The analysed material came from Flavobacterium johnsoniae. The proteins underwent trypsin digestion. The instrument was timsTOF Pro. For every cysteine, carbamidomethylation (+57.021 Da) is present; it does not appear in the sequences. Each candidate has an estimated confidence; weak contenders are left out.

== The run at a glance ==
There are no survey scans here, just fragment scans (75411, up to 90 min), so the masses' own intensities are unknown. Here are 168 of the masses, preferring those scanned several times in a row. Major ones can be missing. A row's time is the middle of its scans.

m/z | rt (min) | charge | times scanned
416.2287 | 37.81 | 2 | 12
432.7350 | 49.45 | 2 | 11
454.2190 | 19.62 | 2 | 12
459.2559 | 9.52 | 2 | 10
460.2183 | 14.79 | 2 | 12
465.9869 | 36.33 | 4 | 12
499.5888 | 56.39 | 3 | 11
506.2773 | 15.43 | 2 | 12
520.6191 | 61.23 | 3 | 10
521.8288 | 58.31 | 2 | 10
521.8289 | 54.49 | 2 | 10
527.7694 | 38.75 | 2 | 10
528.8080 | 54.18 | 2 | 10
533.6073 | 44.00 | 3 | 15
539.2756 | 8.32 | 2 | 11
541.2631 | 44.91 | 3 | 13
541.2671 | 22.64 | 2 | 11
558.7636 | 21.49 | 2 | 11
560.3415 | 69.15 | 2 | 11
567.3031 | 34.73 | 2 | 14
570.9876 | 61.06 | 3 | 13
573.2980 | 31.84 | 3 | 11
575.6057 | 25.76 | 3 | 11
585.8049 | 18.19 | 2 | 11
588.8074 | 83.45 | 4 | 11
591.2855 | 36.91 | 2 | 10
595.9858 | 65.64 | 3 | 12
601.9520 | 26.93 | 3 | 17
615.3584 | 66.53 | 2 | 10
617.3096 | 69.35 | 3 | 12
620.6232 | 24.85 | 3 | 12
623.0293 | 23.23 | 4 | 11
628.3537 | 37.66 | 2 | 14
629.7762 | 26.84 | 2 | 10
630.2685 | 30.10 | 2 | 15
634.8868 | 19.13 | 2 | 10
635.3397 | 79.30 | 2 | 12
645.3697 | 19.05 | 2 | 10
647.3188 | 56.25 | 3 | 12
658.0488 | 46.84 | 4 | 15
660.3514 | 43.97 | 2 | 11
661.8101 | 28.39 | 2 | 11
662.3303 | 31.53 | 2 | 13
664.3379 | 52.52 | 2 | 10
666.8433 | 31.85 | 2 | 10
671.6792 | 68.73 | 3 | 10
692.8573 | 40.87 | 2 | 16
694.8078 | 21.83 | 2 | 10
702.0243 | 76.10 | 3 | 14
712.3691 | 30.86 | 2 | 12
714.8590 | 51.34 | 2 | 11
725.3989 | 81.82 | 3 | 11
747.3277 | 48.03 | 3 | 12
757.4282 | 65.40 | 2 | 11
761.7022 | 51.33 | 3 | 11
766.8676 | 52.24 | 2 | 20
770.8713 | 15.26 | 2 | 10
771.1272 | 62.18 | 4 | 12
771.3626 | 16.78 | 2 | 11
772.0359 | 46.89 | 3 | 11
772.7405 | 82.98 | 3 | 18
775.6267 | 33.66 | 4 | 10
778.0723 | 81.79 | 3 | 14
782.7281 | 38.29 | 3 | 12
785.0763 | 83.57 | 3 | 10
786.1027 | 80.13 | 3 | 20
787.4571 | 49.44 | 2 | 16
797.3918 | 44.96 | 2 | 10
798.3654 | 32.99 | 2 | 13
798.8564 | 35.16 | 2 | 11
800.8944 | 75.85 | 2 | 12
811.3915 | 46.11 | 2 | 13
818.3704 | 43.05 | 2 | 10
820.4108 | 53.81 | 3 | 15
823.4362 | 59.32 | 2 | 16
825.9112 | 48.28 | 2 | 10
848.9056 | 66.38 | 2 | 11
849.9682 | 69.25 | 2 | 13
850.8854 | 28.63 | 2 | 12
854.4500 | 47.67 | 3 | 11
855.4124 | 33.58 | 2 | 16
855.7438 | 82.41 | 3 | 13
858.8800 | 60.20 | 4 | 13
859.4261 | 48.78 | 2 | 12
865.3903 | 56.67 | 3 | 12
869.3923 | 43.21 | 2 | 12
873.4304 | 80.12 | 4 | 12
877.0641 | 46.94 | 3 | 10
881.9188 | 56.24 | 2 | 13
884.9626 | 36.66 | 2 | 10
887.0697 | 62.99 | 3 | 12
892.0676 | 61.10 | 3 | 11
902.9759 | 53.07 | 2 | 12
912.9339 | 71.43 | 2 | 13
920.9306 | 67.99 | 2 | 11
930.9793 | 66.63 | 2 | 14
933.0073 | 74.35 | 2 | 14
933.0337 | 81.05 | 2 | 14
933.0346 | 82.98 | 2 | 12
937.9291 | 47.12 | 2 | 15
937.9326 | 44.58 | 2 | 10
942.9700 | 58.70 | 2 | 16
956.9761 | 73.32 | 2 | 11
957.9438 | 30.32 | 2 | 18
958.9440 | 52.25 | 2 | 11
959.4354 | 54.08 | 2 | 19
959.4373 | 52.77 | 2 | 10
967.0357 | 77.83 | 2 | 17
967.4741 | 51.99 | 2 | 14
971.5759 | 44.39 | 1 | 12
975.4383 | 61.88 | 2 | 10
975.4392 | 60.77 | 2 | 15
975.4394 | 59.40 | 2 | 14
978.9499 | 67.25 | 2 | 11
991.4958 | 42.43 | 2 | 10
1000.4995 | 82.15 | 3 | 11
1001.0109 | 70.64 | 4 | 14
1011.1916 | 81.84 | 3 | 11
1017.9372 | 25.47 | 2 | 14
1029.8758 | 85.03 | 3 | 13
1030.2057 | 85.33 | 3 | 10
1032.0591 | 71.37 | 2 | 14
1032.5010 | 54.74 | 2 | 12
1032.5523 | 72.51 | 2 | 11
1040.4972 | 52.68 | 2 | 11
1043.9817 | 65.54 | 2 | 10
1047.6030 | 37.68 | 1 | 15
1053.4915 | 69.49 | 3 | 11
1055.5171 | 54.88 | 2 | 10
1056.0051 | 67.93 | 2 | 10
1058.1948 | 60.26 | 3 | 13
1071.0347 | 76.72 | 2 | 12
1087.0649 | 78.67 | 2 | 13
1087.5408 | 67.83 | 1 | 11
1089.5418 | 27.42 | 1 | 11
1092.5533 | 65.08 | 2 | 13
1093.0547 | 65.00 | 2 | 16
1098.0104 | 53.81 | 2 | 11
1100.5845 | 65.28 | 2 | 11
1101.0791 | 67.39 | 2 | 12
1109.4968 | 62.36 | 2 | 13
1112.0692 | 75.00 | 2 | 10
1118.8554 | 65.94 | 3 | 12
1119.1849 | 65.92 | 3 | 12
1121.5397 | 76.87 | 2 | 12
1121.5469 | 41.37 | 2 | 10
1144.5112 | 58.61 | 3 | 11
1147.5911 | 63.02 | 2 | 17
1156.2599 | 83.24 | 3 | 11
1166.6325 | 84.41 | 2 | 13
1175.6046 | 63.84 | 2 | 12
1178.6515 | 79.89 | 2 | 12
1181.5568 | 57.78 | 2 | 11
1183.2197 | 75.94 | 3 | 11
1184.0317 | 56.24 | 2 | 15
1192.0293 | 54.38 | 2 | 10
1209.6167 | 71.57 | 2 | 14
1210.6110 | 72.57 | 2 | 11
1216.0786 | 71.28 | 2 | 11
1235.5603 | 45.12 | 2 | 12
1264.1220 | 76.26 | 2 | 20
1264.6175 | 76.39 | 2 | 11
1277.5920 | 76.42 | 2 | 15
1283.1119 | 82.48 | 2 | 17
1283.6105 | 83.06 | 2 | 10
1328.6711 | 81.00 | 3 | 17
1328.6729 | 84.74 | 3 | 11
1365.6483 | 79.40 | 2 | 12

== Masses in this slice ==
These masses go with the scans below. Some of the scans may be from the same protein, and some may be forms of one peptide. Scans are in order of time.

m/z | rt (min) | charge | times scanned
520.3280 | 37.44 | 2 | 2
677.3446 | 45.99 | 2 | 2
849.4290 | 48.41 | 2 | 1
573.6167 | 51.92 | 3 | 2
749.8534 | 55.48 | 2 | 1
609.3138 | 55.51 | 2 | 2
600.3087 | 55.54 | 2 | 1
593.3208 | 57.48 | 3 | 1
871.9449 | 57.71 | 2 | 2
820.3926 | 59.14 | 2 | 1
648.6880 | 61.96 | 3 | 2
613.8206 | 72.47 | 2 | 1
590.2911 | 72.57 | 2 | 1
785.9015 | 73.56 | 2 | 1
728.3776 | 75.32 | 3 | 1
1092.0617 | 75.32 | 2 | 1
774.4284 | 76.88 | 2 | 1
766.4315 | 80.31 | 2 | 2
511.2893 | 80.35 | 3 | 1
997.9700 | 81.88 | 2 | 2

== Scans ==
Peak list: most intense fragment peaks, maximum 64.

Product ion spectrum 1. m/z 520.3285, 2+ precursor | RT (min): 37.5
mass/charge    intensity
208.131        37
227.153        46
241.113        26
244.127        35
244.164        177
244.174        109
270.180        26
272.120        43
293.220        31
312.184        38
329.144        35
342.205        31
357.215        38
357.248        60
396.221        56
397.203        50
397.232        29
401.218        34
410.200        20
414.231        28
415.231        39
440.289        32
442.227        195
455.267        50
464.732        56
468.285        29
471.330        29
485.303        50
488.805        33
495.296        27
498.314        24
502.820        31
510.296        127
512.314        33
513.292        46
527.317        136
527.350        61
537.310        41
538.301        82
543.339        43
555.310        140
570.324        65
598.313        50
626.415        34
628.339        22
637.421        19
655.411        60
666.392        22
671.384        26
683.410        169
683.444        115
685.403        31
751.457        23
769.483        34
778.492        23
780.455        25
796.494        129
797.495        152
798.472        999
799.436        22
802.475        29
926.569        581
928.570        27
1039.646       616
Match: LKDGVGLLPK
Match probability: 99%
What each peak is: 244.127 (int KD), 244.164 (y_2), 270.180 (int VGL), 329.144 (int DGVG), 342.205 (b_7(2+)), 357.215 (b_3), 357.248 (y_3), 396.221 (b_4-H2O), 397.203 (b_4-NH3), 414.231 (b_4), 455.267 (y_9-NH3(2+)), 495.296 (b_5-H2O), 527.350 (y_5), 570.324 (b_6), 626.415 (y_6), 655.411 (a_7), 666.392 (b_7-NH3), 683.410 (b_7), 683.444 (y_7), 778.492 (b_8-H2O), 780.455 (y_8-H2O), 796.494 (b_8), 798.472 (y_8), 926.569 (y_9), 1039.646 (p)

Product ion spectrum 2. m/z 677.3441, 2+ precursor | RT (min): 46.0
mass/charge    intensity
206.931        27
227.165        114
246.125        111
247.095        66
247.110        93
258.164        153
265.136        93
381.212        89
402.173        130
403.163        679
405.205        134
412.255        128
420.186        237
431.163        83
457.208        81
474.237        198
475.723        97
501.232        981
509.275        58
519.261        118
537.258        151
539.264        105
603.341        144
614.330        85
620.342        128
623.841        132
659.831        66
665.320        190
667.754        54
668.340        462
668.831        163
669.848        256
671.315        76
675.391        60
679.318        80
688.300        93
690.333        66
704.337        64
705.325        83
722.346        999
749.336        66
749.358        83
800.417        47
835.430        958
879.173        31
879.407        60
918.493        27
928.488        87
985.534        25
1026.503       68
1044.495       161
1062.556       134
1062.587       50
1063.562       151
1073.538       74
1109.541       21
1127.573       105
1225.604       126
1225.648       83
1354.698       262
Match: QYQVIGQFDQK
Match probability: 99%
What each peak is: 402.173 (b_3-H2O), 403.163 (b_3-NH3), 420.186 (b_3), 519.261 (b_4), 537.258 (y_4), 614.330 (b_5-H2O), 665.320 (y_5), 668.340 (p-H2O(2+)), 668.831 (p-NH3(2+)), 704.337 (y_6-H2O), 705.325 (y_6-NH3), 722.346 (y_6), 835.430 (y_7), 1062.556 (y_9), 1063.562 (y_9 M+1), 1225.604 (y_10)

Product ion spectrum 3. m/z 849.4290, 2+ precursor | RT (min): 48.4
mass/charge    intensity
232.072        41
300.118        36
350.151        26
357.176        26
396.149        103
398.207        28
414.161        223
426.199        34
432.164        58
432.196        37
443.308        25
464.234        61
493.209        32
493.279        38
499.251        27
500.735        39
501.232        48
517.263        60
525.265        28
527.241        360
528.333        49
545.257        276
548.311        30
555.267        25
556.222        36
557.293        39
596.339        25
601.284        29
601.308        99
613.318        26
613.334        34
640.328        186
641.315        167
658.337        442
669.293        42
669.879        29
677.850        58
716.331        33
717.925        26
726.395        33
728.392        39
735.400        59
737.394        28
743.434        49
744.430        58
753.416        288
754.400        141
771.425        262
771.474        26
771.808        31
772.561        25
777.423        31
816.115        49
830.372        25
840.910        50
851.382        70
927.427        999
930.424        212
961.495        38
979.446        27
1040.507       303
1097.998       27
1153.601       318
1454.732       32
Match: NESTIIIPNDPTNGGR
Match probability: 99%
What each peak is: 414.161 (b_4-H2O), 432.164 (b_4), 517.263 (a_5), 527.241 (b_5-H2O), 545.257 (b_5), 601.308 (y_6), 640.328 (b_6-H2O), 641.315 (b_6-NH3), 658.337 (b_6), 716.331 (y_7), 753.416 (b_7-H2O), 754.400 (b_7-NH3), 771.425 (b_7), 830.372 (y_8), 840.910 (p-NH3(2+)), 927.427 (y_9), 1040.507 (y_10), 1153.601 (y_11), 1454.732 (y_14)

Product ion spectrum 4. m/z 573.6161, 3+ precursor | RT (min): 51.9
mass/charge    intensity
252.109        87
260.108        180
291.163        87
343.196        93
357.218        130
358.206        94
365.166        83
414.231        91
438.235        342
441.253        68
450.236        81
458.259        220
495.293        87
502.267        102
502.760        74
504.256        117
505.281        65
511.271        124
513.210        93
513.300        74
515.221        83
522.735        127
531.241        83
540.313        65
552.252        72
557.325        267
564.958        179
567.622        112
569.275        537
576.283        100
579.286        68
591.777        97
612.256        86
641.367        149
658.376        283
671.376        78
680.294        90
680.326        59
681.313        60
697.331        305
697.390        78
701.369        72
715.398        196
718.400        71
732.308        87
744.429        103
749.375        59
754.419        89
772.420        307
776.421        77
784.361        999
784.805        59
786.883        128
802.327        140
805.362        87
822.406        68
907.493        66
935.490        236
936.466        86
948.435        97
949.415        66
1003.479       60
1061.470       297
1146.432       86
Match: KDITVTGGYSQMFGSK
Match probability: 99%
What each peak is: 260.108 (int QM), 291.163 (y_3), 357.218 (b_3), 358.206 (b_7(2+)), 438.235 (y_4), 458.259 (b_4), 502.760 (b_10-H2O(2+)), 522.735 (y_10-NH3(2+)), 531.241 (y_10(2+)), 540.313 (b_5-NH3), 552.252 (y_5-NH3), 557.325 (b_5), 567.622 (p-H2O(3+)), 569.275 (y_5), 658.376 (b_6), 680.294 (y_6-NH3), 697.331 (y_6), 697.390 (b_7-H2O), 715.398 (b_7), 744.429 (a_8), 754.419 (b_8-H2O), 772.420 (b_8), 784.361 (y_7), 786.883 (b_15(2+)), 907.493 (a_9), 935.490 (b_9), 1061.470 (y_10)

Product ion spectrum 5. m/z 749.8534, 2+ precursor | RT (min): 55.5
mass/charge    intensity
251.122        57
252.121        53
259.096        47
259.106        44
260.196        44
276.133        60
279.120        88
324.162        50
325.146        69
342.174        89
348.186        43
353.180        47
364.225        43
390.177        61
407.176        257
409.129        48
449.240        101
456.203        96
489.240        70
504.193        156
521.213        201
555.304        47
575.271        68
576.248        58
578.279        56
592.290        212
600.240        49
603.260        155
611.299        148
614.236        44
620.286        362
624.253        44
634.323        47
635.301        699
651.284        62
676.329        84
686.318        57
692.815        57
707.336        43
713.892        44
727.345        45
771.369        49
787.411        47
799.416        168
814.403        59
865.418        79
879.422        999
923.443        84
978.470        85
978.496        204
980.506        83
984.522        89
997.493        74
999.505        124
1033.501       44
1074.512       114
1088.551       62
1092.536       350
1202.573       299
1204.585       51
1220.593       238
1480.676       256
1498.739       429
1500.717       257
Match: MFQNVMLGETNSK
Match probability: 99%
What each peak is: 251.122 (a_2), 276.133 (int FQ), 279.120 (b_2), 348.186 (y_3), 390.177 (int FQN), 407.176 (b_3), 449.240 (y_4), 504.193 (b_4-NH3), 521.213 (b_4), 578.279 (y_5), 592.290 (a_5), 603.260 (b_5-NH3), 620.286 (b_5), 635.301 (y_6), 879.422 (y_8), 978.496 (y_9), 1074.512 (y_10-H2O), 1092.536 (y_10), 1202.573 (y_11-H2O), 1220.593 (y_11)

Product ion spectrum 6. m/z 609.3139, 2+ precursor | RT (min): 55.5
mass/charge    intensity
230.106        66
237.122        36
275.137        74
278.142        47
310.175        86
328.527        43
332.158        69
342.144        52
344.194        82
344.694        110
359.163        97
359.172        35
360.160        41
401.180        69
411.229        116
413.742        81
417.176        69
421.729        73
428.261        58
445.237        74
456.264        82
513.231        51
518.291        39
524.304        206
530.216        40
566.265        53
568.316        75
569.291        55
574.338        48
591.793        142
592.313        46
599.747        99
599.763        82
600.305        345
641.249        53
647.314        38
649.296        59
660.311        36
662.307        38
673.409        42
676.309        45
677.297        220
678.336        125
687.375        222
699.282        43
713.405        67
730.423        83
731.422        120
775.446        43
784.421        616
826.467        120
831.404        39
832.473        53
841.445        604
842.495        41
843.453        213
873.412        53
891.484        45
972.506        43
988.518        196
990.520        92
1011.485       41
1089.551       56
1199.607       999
Match: QTFGPYLTYK
Match probability: 99%
What each peak is: 310.175 (y_2), 344.194 (y_5(2+)), 359.172 (b_3-H2O), 360.160 (b_3-NH3), 411.229 (y_3), 417.176 (b_4-NH3), 524.304 (y_4), 600.305 (p-H2O(2+)), 676.309 (b_6-H2O), 677.297 (b_6-NH3), 687.375 (y_5), 784.421 (y_6), 841.445 (y_7), 988.518 (y_8), 1089.551 (y_9)

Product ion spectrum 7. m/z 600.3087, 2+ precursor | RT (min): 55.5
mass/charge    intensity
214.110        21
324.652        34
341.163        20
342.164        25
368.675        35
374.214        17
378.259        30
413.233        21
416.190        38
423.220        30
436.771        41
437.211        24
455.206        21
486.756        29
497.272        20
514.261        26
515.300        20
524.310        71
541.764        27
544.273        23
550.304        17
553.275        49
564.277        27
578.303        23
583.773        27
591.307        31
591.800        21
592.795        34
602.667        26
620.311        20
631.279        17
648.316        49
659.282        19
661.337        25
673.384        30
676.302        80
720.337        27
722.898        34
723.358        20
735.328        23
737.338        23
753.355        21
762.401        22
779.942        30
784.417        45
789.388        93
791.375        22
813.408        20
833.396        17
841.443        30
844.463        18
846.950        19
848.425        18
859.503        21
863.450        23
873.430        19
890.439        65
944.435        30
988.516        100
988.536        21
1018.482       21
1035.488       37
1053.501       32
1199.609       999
Compared with scan 6, this peptide measures about 18.01 Da lighter. Shared peaks include that scan's y_4, y_6, y_7 and y_8.
Match: QT[-18.0106]FGPYLTYK
Match probability: 90%
What each peak is: 341.163 (b_3-H2O), 416.190 (b_4), 524.310 (y_4), 591.307 (p-H2O(2+)), 591.800 (p-NH3(2+)), 648.316 (a_6), 659.282 (b_6-NH3), 676.302 (b_6), 784.417 (y_6), 789.388 (b_7), 841.443 (y_7), 873.430 (b_8-NH3), 890.439 (b_8), 988.516 (y_8), 1035.488 (b_9-H2O), 1053.501 (b_9), 1199.609 (p)

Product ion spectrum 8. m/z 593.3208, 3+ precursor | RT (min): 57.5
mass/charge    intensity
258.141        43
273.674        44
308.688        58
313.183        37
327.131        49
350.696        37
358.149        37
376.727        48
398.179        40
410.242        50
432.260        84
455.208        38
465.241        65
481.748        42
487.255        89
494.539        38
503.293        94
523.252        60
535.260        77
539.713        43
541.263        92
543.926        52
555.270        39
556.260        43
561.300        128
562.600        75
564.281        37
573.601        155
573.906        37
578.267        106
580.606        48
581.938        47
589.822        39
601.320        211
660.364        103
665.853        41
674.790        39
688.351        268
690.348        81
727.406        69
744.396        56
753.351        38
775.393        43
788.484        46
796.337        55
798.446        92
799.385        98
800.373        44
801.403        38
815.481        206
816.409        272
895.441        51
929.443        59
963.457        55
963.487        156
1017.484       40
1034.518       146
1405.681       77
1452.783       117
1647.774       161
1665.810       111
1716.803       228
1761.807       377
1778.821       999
Match: VKQFLQAFQSPEVEK
Match probability: 90%
What each peak is: 258.141 (y_2-H2O), 503.293 (b_4), 601.320 (y_5), 688.351 (y_6), 727.406 (b_6-NH3), 798.446 (b_7-NH3), 799.385 (y_7-NH3), 815.481 (b_7), 816.409 (y_7), 963.487 (y_8), 1017.484 (y_9-NH3), 1034.518 (y_9), 1405.681 (y_12-NH3)

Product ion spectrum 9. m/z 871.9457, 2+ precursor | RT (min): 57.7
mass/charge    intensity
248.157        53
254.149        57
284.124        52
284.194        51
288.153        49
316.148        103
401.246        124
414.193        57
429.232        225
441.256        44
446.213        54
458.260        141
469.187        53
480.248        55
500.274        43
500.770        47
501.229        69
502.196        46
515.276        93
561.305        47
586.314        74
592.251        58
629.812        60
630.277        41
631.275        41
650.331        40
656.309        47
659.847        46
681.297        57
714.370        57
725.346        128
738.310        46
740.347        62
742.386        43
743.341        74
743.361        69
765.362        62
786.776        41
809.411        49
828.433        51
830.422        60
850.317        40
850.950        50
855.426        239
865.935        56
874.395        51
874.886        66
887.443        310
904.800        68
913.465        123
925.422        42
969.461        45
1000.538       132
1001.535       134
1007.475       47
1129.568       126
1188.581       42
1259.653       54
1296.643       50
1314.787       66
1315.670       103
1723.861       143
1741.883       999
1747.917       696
Match: LSDIGGAELGPENLETK
Match probability: 90%
What each peak is: 248.157 (y_2), 284.124 (int GPE), 288.153 (a_3), 316.148 (b_3), 429.232 (b_4), 500.770 (y_9(2+)), 586.314 (y_5-H2O), 714.370 (y_14(2+)), 725.346 (b_8-H2O), 743.361 (b_8), 830.422 (y_7), 887.443 (y_8), 913.465 (b_10), 1000.538 (y_9), 1001.535 (y_9 M+1), 1129.568 (y_10), 1296.643 (y_13-H2O)

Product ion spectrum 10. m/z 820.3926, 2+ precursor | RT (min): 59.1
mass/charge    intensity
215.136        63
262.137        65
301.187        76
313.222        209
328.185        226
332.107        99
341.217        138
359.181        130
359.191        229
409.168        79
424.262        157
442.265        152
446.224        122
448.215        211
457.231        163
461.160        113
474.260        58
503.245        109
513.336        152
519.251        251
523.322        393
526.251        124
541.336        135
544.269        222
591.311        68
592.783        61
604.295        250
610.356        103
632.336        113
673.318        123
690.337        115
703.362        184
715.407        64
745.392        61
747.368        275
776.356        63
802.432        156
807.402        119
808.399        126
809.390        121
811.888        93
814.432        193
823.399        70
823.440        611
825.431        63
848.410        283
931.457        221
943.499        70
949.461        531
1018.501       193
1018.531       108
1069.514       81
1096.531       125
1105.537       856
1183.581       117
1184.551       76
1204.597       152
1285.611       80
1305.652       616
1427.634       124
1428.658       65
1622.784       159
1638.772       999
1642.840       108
Match: VLDESFTTDLAGESR
Match probability: 99%
What each peak is: 328.185 (b_3), 332.107 (int DES), 448.215 (y_4), 457.231 (b_4), 519.251 (y_5), 526.251 (b_5-H2O), 544.269 (b_5), 632.336 (y_6), 673.318 (b_6-H2O), 747.368 (y_7), 811.888 (p-NH3(2+)), 848.410 (y_8), 931.457 (y_9-H2O), 949.461 (y_9), 1096.531 (y_10), 1183.581 (y_11), 1427.634 (y_13)

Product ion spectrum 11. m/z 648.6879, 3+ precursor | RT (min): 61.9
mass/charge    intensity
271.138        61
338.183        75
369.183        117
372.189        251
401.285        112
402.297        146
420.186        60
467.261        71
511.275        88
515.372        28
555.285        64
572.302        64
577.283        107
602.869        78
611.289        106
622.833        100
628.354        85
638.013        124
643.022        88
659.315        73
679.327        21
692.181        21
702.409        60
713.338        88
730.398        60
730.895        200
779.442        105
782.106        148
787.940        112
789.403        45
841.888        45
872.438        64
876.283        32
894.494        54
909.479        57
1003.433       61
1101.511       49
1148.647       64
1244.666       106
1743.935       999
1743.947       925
Match: TVGNLSKPEEFNNIIIR
Match probability: 90%
What each peak is: 271.138 (int VGN), 372.189 (b_4), 401.285 (y_3), 467.261 (b_5-H2O), 572.302 (b_6), 622.833 (y_10(2+)), 730.398 (y_12(2+)), 779.442 (b_8-H2O), 1244.666 (y_10), 1743.935 (y_15)

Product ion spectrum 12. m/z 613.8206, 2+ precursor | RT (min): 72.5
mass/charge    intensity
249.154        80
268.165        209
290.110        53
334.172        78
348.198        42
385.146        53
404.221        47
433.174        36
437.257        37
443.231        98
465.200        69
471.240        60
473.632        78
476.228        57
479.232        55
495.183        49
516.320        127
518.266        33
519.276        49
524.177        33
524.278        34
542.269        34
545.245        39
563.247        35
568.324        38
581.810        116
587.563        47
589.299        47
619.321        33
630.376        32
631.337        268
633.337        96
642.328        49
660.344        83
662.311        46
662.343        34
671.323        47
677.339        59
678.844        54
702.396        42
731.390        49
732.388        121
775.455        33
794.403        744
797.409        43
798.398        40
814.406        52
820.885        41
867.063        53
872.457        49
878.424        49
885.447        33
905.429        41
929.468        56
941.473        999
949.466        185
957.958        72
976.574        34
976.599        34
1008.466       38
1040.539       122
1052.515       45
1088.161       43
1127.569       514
Match: VSVFYDDLLR
Match probability: 99%
What each peak is: 268.165 (b_3-H2O), 471.240 (y_7(2+)), 516.320 (y_4), 631.337 (y_5), 794.403 (y_6), 941.473 (y_7), 1040.539 (y_8), 1052.515 (b_9), 1127.569 (y_9)

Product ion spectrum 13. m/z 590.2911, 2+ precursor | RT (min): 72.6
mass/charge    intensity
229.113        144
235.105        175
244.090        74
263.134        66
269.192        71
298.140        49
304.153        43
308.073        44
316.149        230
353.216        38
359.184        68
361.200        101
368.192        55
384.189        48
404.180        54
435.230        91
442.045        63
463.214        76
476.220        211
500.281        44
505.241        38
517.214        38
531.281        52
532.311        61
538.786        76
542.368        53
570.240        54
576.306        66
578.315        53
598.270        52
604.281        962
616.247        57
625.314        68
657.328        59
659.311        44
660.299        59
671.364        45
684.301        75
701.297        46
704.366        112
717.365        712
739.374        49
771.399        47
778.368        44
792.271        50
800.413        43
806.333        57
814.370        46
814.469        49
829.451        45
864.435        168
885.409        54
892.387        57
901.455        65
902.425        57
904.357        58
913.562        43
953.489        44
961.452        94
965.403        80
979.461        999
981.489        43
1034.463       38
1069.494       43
Match: SLDFIQDWR
Match probability: 99%
What each peak is: 244.090 (int QD), 298.140 (b_3-H2O), 316.149 (b_3), 359.184 (y_5(2+)), 361.200 (y_2), 463.214 (b_4), 476.220 (y_3), 576.306 (b_5), 604.281 (y_4), 704.366 (b_6), 717.365 (y_5), 864.435 (y_6), 961.452 (y_7-H2O), 979.461 (y_7)

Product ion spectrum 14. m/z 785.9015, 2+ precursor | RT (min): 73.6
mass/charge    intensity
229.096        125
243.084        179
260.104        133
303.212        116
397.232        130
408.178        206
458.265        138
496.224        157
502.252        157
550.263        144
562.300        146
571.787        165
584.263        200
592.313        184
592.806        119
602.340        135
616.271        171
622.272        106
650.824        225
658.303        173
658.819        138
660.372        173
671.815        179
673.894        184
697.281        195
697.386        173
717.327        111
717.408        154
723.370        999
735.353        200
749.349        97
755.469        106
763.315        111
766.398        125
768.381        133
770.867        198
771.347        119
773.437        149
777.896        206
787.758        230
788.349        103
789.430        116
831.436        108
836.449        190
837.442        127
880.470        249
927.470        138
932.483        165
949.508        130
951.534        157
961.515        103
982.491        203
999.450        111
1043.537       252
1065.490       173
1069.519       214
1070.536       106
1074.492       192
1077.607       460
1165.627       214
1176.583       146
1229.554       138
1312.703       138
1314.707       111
Match: MQFSQILGQDYIK
Match probability: 90%
What each peak is: 243.084 (b_2-NH3), 260.104 (b_2), 622.272 (b_5), 717.327 (b_6-H2O), 723.370 (y_6), 735.353 (b_6), 836.449 (y_7), 1077.607 (y_9)

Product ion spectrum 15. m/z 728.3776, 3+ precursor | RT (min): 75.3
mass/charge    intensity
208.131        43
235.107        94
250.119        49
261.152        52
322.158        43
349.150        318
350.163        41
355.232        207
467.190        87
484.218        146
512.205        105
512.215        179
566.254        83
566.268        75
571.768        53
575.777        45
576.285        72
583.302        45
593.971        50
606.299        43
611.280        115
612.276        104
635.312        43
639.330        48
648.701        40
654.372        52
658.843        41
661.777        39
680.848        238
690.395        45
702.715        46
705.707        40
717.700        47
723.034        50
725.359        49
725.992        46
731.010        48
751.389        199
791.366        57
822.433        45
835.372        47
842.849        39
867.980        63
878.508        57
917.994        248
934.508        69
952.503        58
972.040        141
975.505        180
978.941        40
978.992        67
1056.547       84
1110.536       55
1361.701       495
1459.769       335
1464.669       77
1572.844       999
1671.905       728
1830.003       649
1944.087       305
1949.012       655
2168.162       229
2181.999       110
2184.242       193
Match: AYNYVIVPIHDFDQVVYK
Match probability: 99%
What each peak is: 235.107 (b_2), 349.150 (b_3), 484.218 (a_4), 512.215 (b_4), 575.777 (y_9(2+)), 611.280 (b_5), 680.848 (y_11(2+)), 751.389 (y_6), 917.994 (y_15(2+)), 1056.547 (y_17(2+)), 1459.769 (y_12), 1572.844 (y_13), 1671.905 (y_14), 1949.012 (y_16)

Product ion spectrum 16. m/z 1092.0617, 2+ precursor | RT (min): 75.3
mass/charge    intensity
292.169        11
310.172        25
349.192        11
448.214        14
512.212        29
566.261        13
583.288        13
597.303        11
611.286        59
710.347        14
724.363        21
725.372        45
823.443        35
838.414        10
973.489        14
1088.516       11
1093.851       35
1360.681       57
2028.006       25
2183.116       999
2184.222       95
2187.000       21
Match: AYNYVIVPIHDFDQVVYK
Match probability: 90%
What each peak is: 310.172 (y_2), 512.212 (b_4), 583.288 (a_5), 611.286 (b_5), 724.363 (b_6), 823.443 (b_7), 838.414 (b_14(2+)), 1360.681 (y_11), 2183.116 (p)

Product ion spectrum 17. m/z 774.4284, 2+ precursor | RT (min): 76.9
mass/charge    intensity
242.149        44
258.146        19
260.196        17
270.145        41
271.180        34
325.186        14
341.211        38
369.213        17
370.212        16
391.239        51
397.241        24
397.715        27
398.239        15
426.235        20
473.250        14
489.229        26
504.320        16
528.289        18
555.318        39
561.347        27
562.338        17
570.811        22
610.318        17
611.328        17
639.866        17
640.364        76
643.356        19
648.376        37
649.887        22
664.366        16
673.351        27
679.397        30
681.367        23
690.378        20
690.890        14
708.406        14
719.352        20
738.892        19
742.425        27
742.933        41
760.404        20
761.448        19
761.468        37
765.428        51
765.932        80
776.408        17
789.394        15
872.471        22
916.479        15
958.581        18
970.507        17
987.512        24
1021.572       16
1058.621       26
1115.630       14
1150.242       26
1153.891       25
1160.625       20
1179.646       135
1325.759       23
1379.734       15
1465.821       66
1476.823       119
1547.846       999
Match: APTVGTM[+15.9949]LLSGIMLK
Match probability: 99%
What each peak is: 242.149 (a_3), 258.146 (int TVG), 260.196 (y_2), 270.145 (b_3), 369.213 (b_4), 391.239 (y_3), 398.239 (a_5), 426.235 (b_5), 504.320 (y_4), 561.347 (y_5), 610.318 (b_7-CH4SO), 639.866 (y_12(2+)), 648.376 (y_6), 681.367 (y_13-H2O(2+)), 690.378 (y_13(2+)), 761.468 (y_7), 765.428 (p-H2O(2+)), 765.932 (p-NH3(2+)), 987.512 (b_10), 1021.572 (y_9), 1179.646 (y_11), 1476.823 (y_14), 1547.846 (p)

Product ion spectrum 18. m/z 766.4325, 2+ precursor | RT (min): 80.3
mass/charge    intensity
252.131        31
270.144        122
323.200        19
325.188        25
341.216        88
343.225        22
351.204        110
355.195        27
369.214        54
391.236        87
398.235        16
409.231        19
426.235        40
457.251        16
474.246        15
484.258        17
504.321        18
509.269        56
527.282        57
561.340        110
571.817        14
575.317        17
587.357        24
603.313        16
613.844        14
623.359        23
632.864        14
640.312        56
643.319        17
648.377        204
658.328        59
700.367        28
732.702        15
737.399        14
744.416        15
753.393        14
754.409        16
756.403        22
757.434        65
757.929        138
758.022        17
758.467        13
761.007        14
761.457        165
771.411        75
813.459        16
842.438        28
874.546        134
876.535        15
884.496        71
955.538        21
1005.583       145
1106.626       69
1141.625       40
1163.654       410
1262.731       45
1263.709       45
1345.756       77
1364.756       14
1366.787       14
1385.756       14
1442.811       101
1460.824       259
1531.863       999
Against scan 17, the neutral mass is about 15.99 Da lighter. Recurring here: that scan's b_3, b_4, b_5, y_3, y_4, y_5, y_6 and y_7. Moved by the same mass: scan 17's y_9 to 1005.583, y_11 to 1163.654, y_14 to 1460.824.
Match: APTVGTMLLSGIMLK
Match probability: 99%
What each peak is: 252.131 (b_3-H2O), 270.144 (b_3), 341.216 (a_4), 351.204 (b_4-H2O), 355.195 (int PTVG), 369.214 (b_4), 391.236 (y_3), 426.235 (b_5), 504.321 (y_4), 509.269 (b_6-H2O), 527.282 (b_6), 561.340 (y_5), 623.359 (y_12-NH3(2+)), 640.312 (b_7-H2O), 648.377 (y_6), 658.328 (b_7), 753.393 (b_8-H2O), 757.434 (p-H2O(2+)), 757.929 (p-NH3(2+)), 761.457 (y_7), 771.411 (b_8), 874.546 (y_8), 884.496 (b_9), 1005.583 (y_9), 1106.626 (y_10), 1141.625 (b_12), 1163.654 (y_11), 1262.731 (y_12), 1345.756 (y_13-H2O), 1385.756 (b_14), 1442.811 (y_14-H2O), 1460.824 (y_14), 1531.863 (p)

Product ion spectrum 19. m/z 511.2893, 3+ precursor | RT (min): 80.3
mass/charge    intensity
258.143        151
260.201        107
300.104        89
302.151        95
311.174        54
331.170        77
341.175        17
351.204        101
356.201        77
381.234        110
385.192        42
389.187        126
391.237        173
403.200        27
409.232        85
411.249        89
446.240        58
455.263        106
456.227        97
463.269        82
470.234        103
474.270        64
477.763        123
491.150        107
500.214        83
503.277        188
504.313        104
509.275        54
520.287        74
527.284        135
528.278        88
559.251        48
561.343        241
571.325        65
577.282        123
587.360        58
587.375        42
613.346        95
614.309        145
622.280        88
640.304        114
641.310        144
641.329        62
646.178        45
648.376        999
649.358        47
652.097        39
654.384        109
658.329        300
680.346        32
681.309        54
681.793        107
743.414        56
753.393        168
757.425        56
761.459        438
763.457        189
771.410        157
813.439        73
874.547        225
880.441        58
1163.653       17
Same neutral mass as scan 18, at another charge and at about the same time. The peaks in common include that scan's b_7, b_8, y_3, y_5, y_6, y_7, y_8 and y_11.
Match: APTVGTMLLSGIMLK
Match probability: 99%
What each peak is: 258.143 (int TVG), 260.201 (y_2), 302.151 (int GIM), 351.204 (b_4-H2O), 381.234 (y_7(2+)), 389.187 (int VGTM), 391.237 (y_3), 403.200 (int GTML), 455.263 (y_13(3+)), 509.275 (b_6-H2O), 527.284 (b_6), 561.343 (y_5), 648.376 (y_6), 658.329 (b_7), 743.414 (a_8), 753.393 (b_8-H2O), 761.459 (y_7), 771.410 (b_8), 874.547 (y_8), 1163.653 (y_11)

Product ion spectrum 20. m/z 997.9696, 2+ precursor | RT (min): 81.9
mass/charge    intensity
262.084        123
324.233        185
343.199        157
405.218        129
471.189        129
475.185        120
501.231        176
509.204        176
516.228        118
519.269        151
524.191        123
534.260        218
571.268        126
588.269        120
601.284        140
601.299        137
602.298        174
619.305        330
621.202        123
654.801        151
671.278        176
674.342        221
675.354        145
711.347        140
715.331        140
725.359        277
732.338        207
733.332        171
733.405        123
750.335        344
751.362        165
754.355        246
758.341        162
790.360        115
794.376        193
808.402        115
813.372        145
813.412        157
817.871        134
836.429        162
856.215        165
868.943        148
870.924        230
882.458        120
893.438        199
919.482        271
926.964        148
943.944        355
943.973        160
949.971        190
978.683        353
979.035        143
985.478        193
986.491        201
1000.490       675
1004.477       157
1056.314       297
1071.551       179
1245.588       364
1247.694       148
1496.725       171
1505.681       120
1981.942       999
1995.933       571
Match: TFIQEMPYGGLFDWYK
Match probability: 90%
What each peak is: 601.299 (b_5-H2O), 619.305 (b_5), 732.338 (b_6-H2O), 733.332 (b_6-NH3), 750.335 (b_6), 758.341 (y_5), 985.478 (y_8), 1245.588 (y_10), 1505.681 (y_12)

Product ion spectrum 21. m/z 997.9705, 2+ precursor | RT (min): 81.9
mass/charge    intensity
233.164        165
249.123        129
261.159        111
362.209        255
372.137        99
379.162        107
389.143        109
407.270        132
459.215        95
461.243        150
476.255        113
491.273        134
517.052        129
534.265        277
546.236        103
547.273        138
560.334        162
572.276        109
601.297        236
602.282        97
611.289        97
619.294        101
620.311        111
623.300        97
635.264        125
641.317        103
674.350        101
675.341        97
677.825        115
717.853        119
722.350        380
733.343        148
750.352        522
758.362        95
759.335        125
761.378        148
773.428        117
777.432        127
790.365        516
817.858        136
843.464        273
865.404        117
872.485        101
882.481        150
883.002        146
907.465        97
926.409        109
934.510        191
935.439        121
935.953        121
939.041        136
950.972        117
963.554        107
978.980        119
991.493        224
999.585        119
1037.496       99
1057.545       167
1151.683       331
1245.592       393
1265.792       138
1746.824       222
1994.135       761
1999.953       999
Match: TFIQEMPYGGLFDWYK
Match probability: 90%
What each peak is: 249.123 (b_2), 362.209 (b_3), 601.297 (b_5-H2O), 602.282 (b_5-NH3), 611.289 (y_4), 623.300 (y_10(2+)), 750.352 (b_6), 758.362 (y_5), 865.404 (y_14-NH3(2+)), 1245.592 (y_10), 1746.824 (y_14)

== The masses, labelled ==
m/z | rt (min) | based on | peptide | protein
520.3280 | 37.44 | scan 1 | LKDGVGLLPK | Lipoprotein (A0A1M5VLB3)
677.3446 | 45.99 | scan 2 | QYQVIGQFDQK | Hydrophobic/amphiphilic exporter-1, HAE1 family/multidrug efflux pump (A0A1M5SLD0)
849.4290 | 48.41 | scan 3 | NESTIIIPNDPTNGGR | Lipoprotein (A0A1M5VLB3)
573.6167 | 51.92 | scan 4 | KDITVTGGYSQMFGSK | Alginate export (A0A1M5ILD4)
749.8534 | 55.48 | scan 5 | MFQNVMLGETNSK | NADH dehydrogenase subunit M (A0A1M5H613)
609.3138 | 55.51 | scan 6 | QTFGPYLTYK | Alginate export (A0A1M5ILD4)
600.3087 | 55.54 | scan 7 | QT[-18.0106]FGPYLTYK | Alginate export (A0A1M5ILD4)
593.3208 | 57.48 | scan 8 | VKQFLQAFQSPEVEK | Lipoprotein (A0A1M5VLB3)
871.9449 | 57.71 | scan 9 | LSDIGGAELGPENLETK | Hydrophobic/amphiphilic exporter-1, HAE1 family/multidrug efflux pump (A0A1M5SLD0)
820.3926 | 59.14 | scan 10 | VLDESFTTDLAGESR | Hydrophobic/amphiphilic exporter-1, HAE1 family/multidrug efflux pump (A0A1M5SLD0)
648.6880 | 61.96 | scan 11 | TVGNLSKPEEFNNIIIR | Hydrophobic/amphiphilic exporter-1, HAE1 family/multidrug efflux pump (A0A1M5SLD0)
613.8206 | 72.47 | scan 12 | VSVFYDDLLR | Uncharacterized protein (A0A1J7BYR1)
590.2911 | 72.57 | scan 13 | SLDFIQDWR | DNA polymerase III gamma/tau subunits-like protein (A5FL99)
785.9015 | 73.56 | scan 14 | MQFSQILGQDYIK | DNA polymerase III gamma/tau subunits-like protein (A5FL99)
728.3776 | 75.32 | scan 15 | AYNYVIVPIHDFDQVVYK | Uncharacterized protein (A0A1J7BYR1)
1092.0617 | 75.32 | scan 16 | AYNYVIVPIHDFDQVVYK | Uncharacterized protein (A0A1J7BYR1)
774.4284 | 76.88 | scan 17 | APTVGTM[+15.9949]LLSGIMLK | NADH dehydrogenase subunit M (A0A1M5H613)
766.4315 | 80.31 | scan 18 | APTVGTMLLSGIMLK | NADH dehydrogenase subunit M (A0A1M5H613)
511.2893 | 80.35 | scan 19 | APTVGTMLLSGIMLK | NADH dehydrogenase subunit M (A0A1M5H613)
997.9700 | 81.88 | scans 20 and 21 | TFIQEMPYGGLFDWYK | DNA polymerase III gamma/tau subunits-like protein (A5FL99)

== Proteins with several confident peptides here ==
- Scans 1, 3 and 8: 3 peptides of Lipoprotein (SAMN05444388_11834, A0A1M5VLB3). These scans cover residues 128-143, 156-165 and 242-256 of its 270 residues.
- Scans 2, 9, 10 and 11: 4 peptides of Hydrophobic/amphiphilic exporter-1, HAE1 family/multidrug efflux pump (SAMN05444388_11042, A0A1M5SLD0). These scans cover residues 231-247, 256-272, 749-759 and 832-846 of its 1032 residues.
- Scans 4, 6 and 7: 2 peptides of Alginate export (SAMN05444388_102158, A0A1M5ILD4). These scans cover residues 217-226 and 372-387 of its 419 residues.
- Scans 5, 17, 18 and 19: 2 peptides of NADH dehydrogenase subunit M (SAMN05444388_101716, A0A1M5H613). These scans cover residues 231-245 and 419-431 of its 483 residues.
- Scans 12, 15 and 16: 2 peptides of Uncharacterized protein (BKM63_00690, A0A1J7BYR1). These scans cover residues 32-41 and 208-225 of its 350 residues.
- Scans 13, 14, 20 and 21: 3 peptides of DNA polymerase III gamma/tau subunits-like protein (Fjoh_0985, A5FL99). These scans cover residues 1-13 and 96-120 of its 382 residues.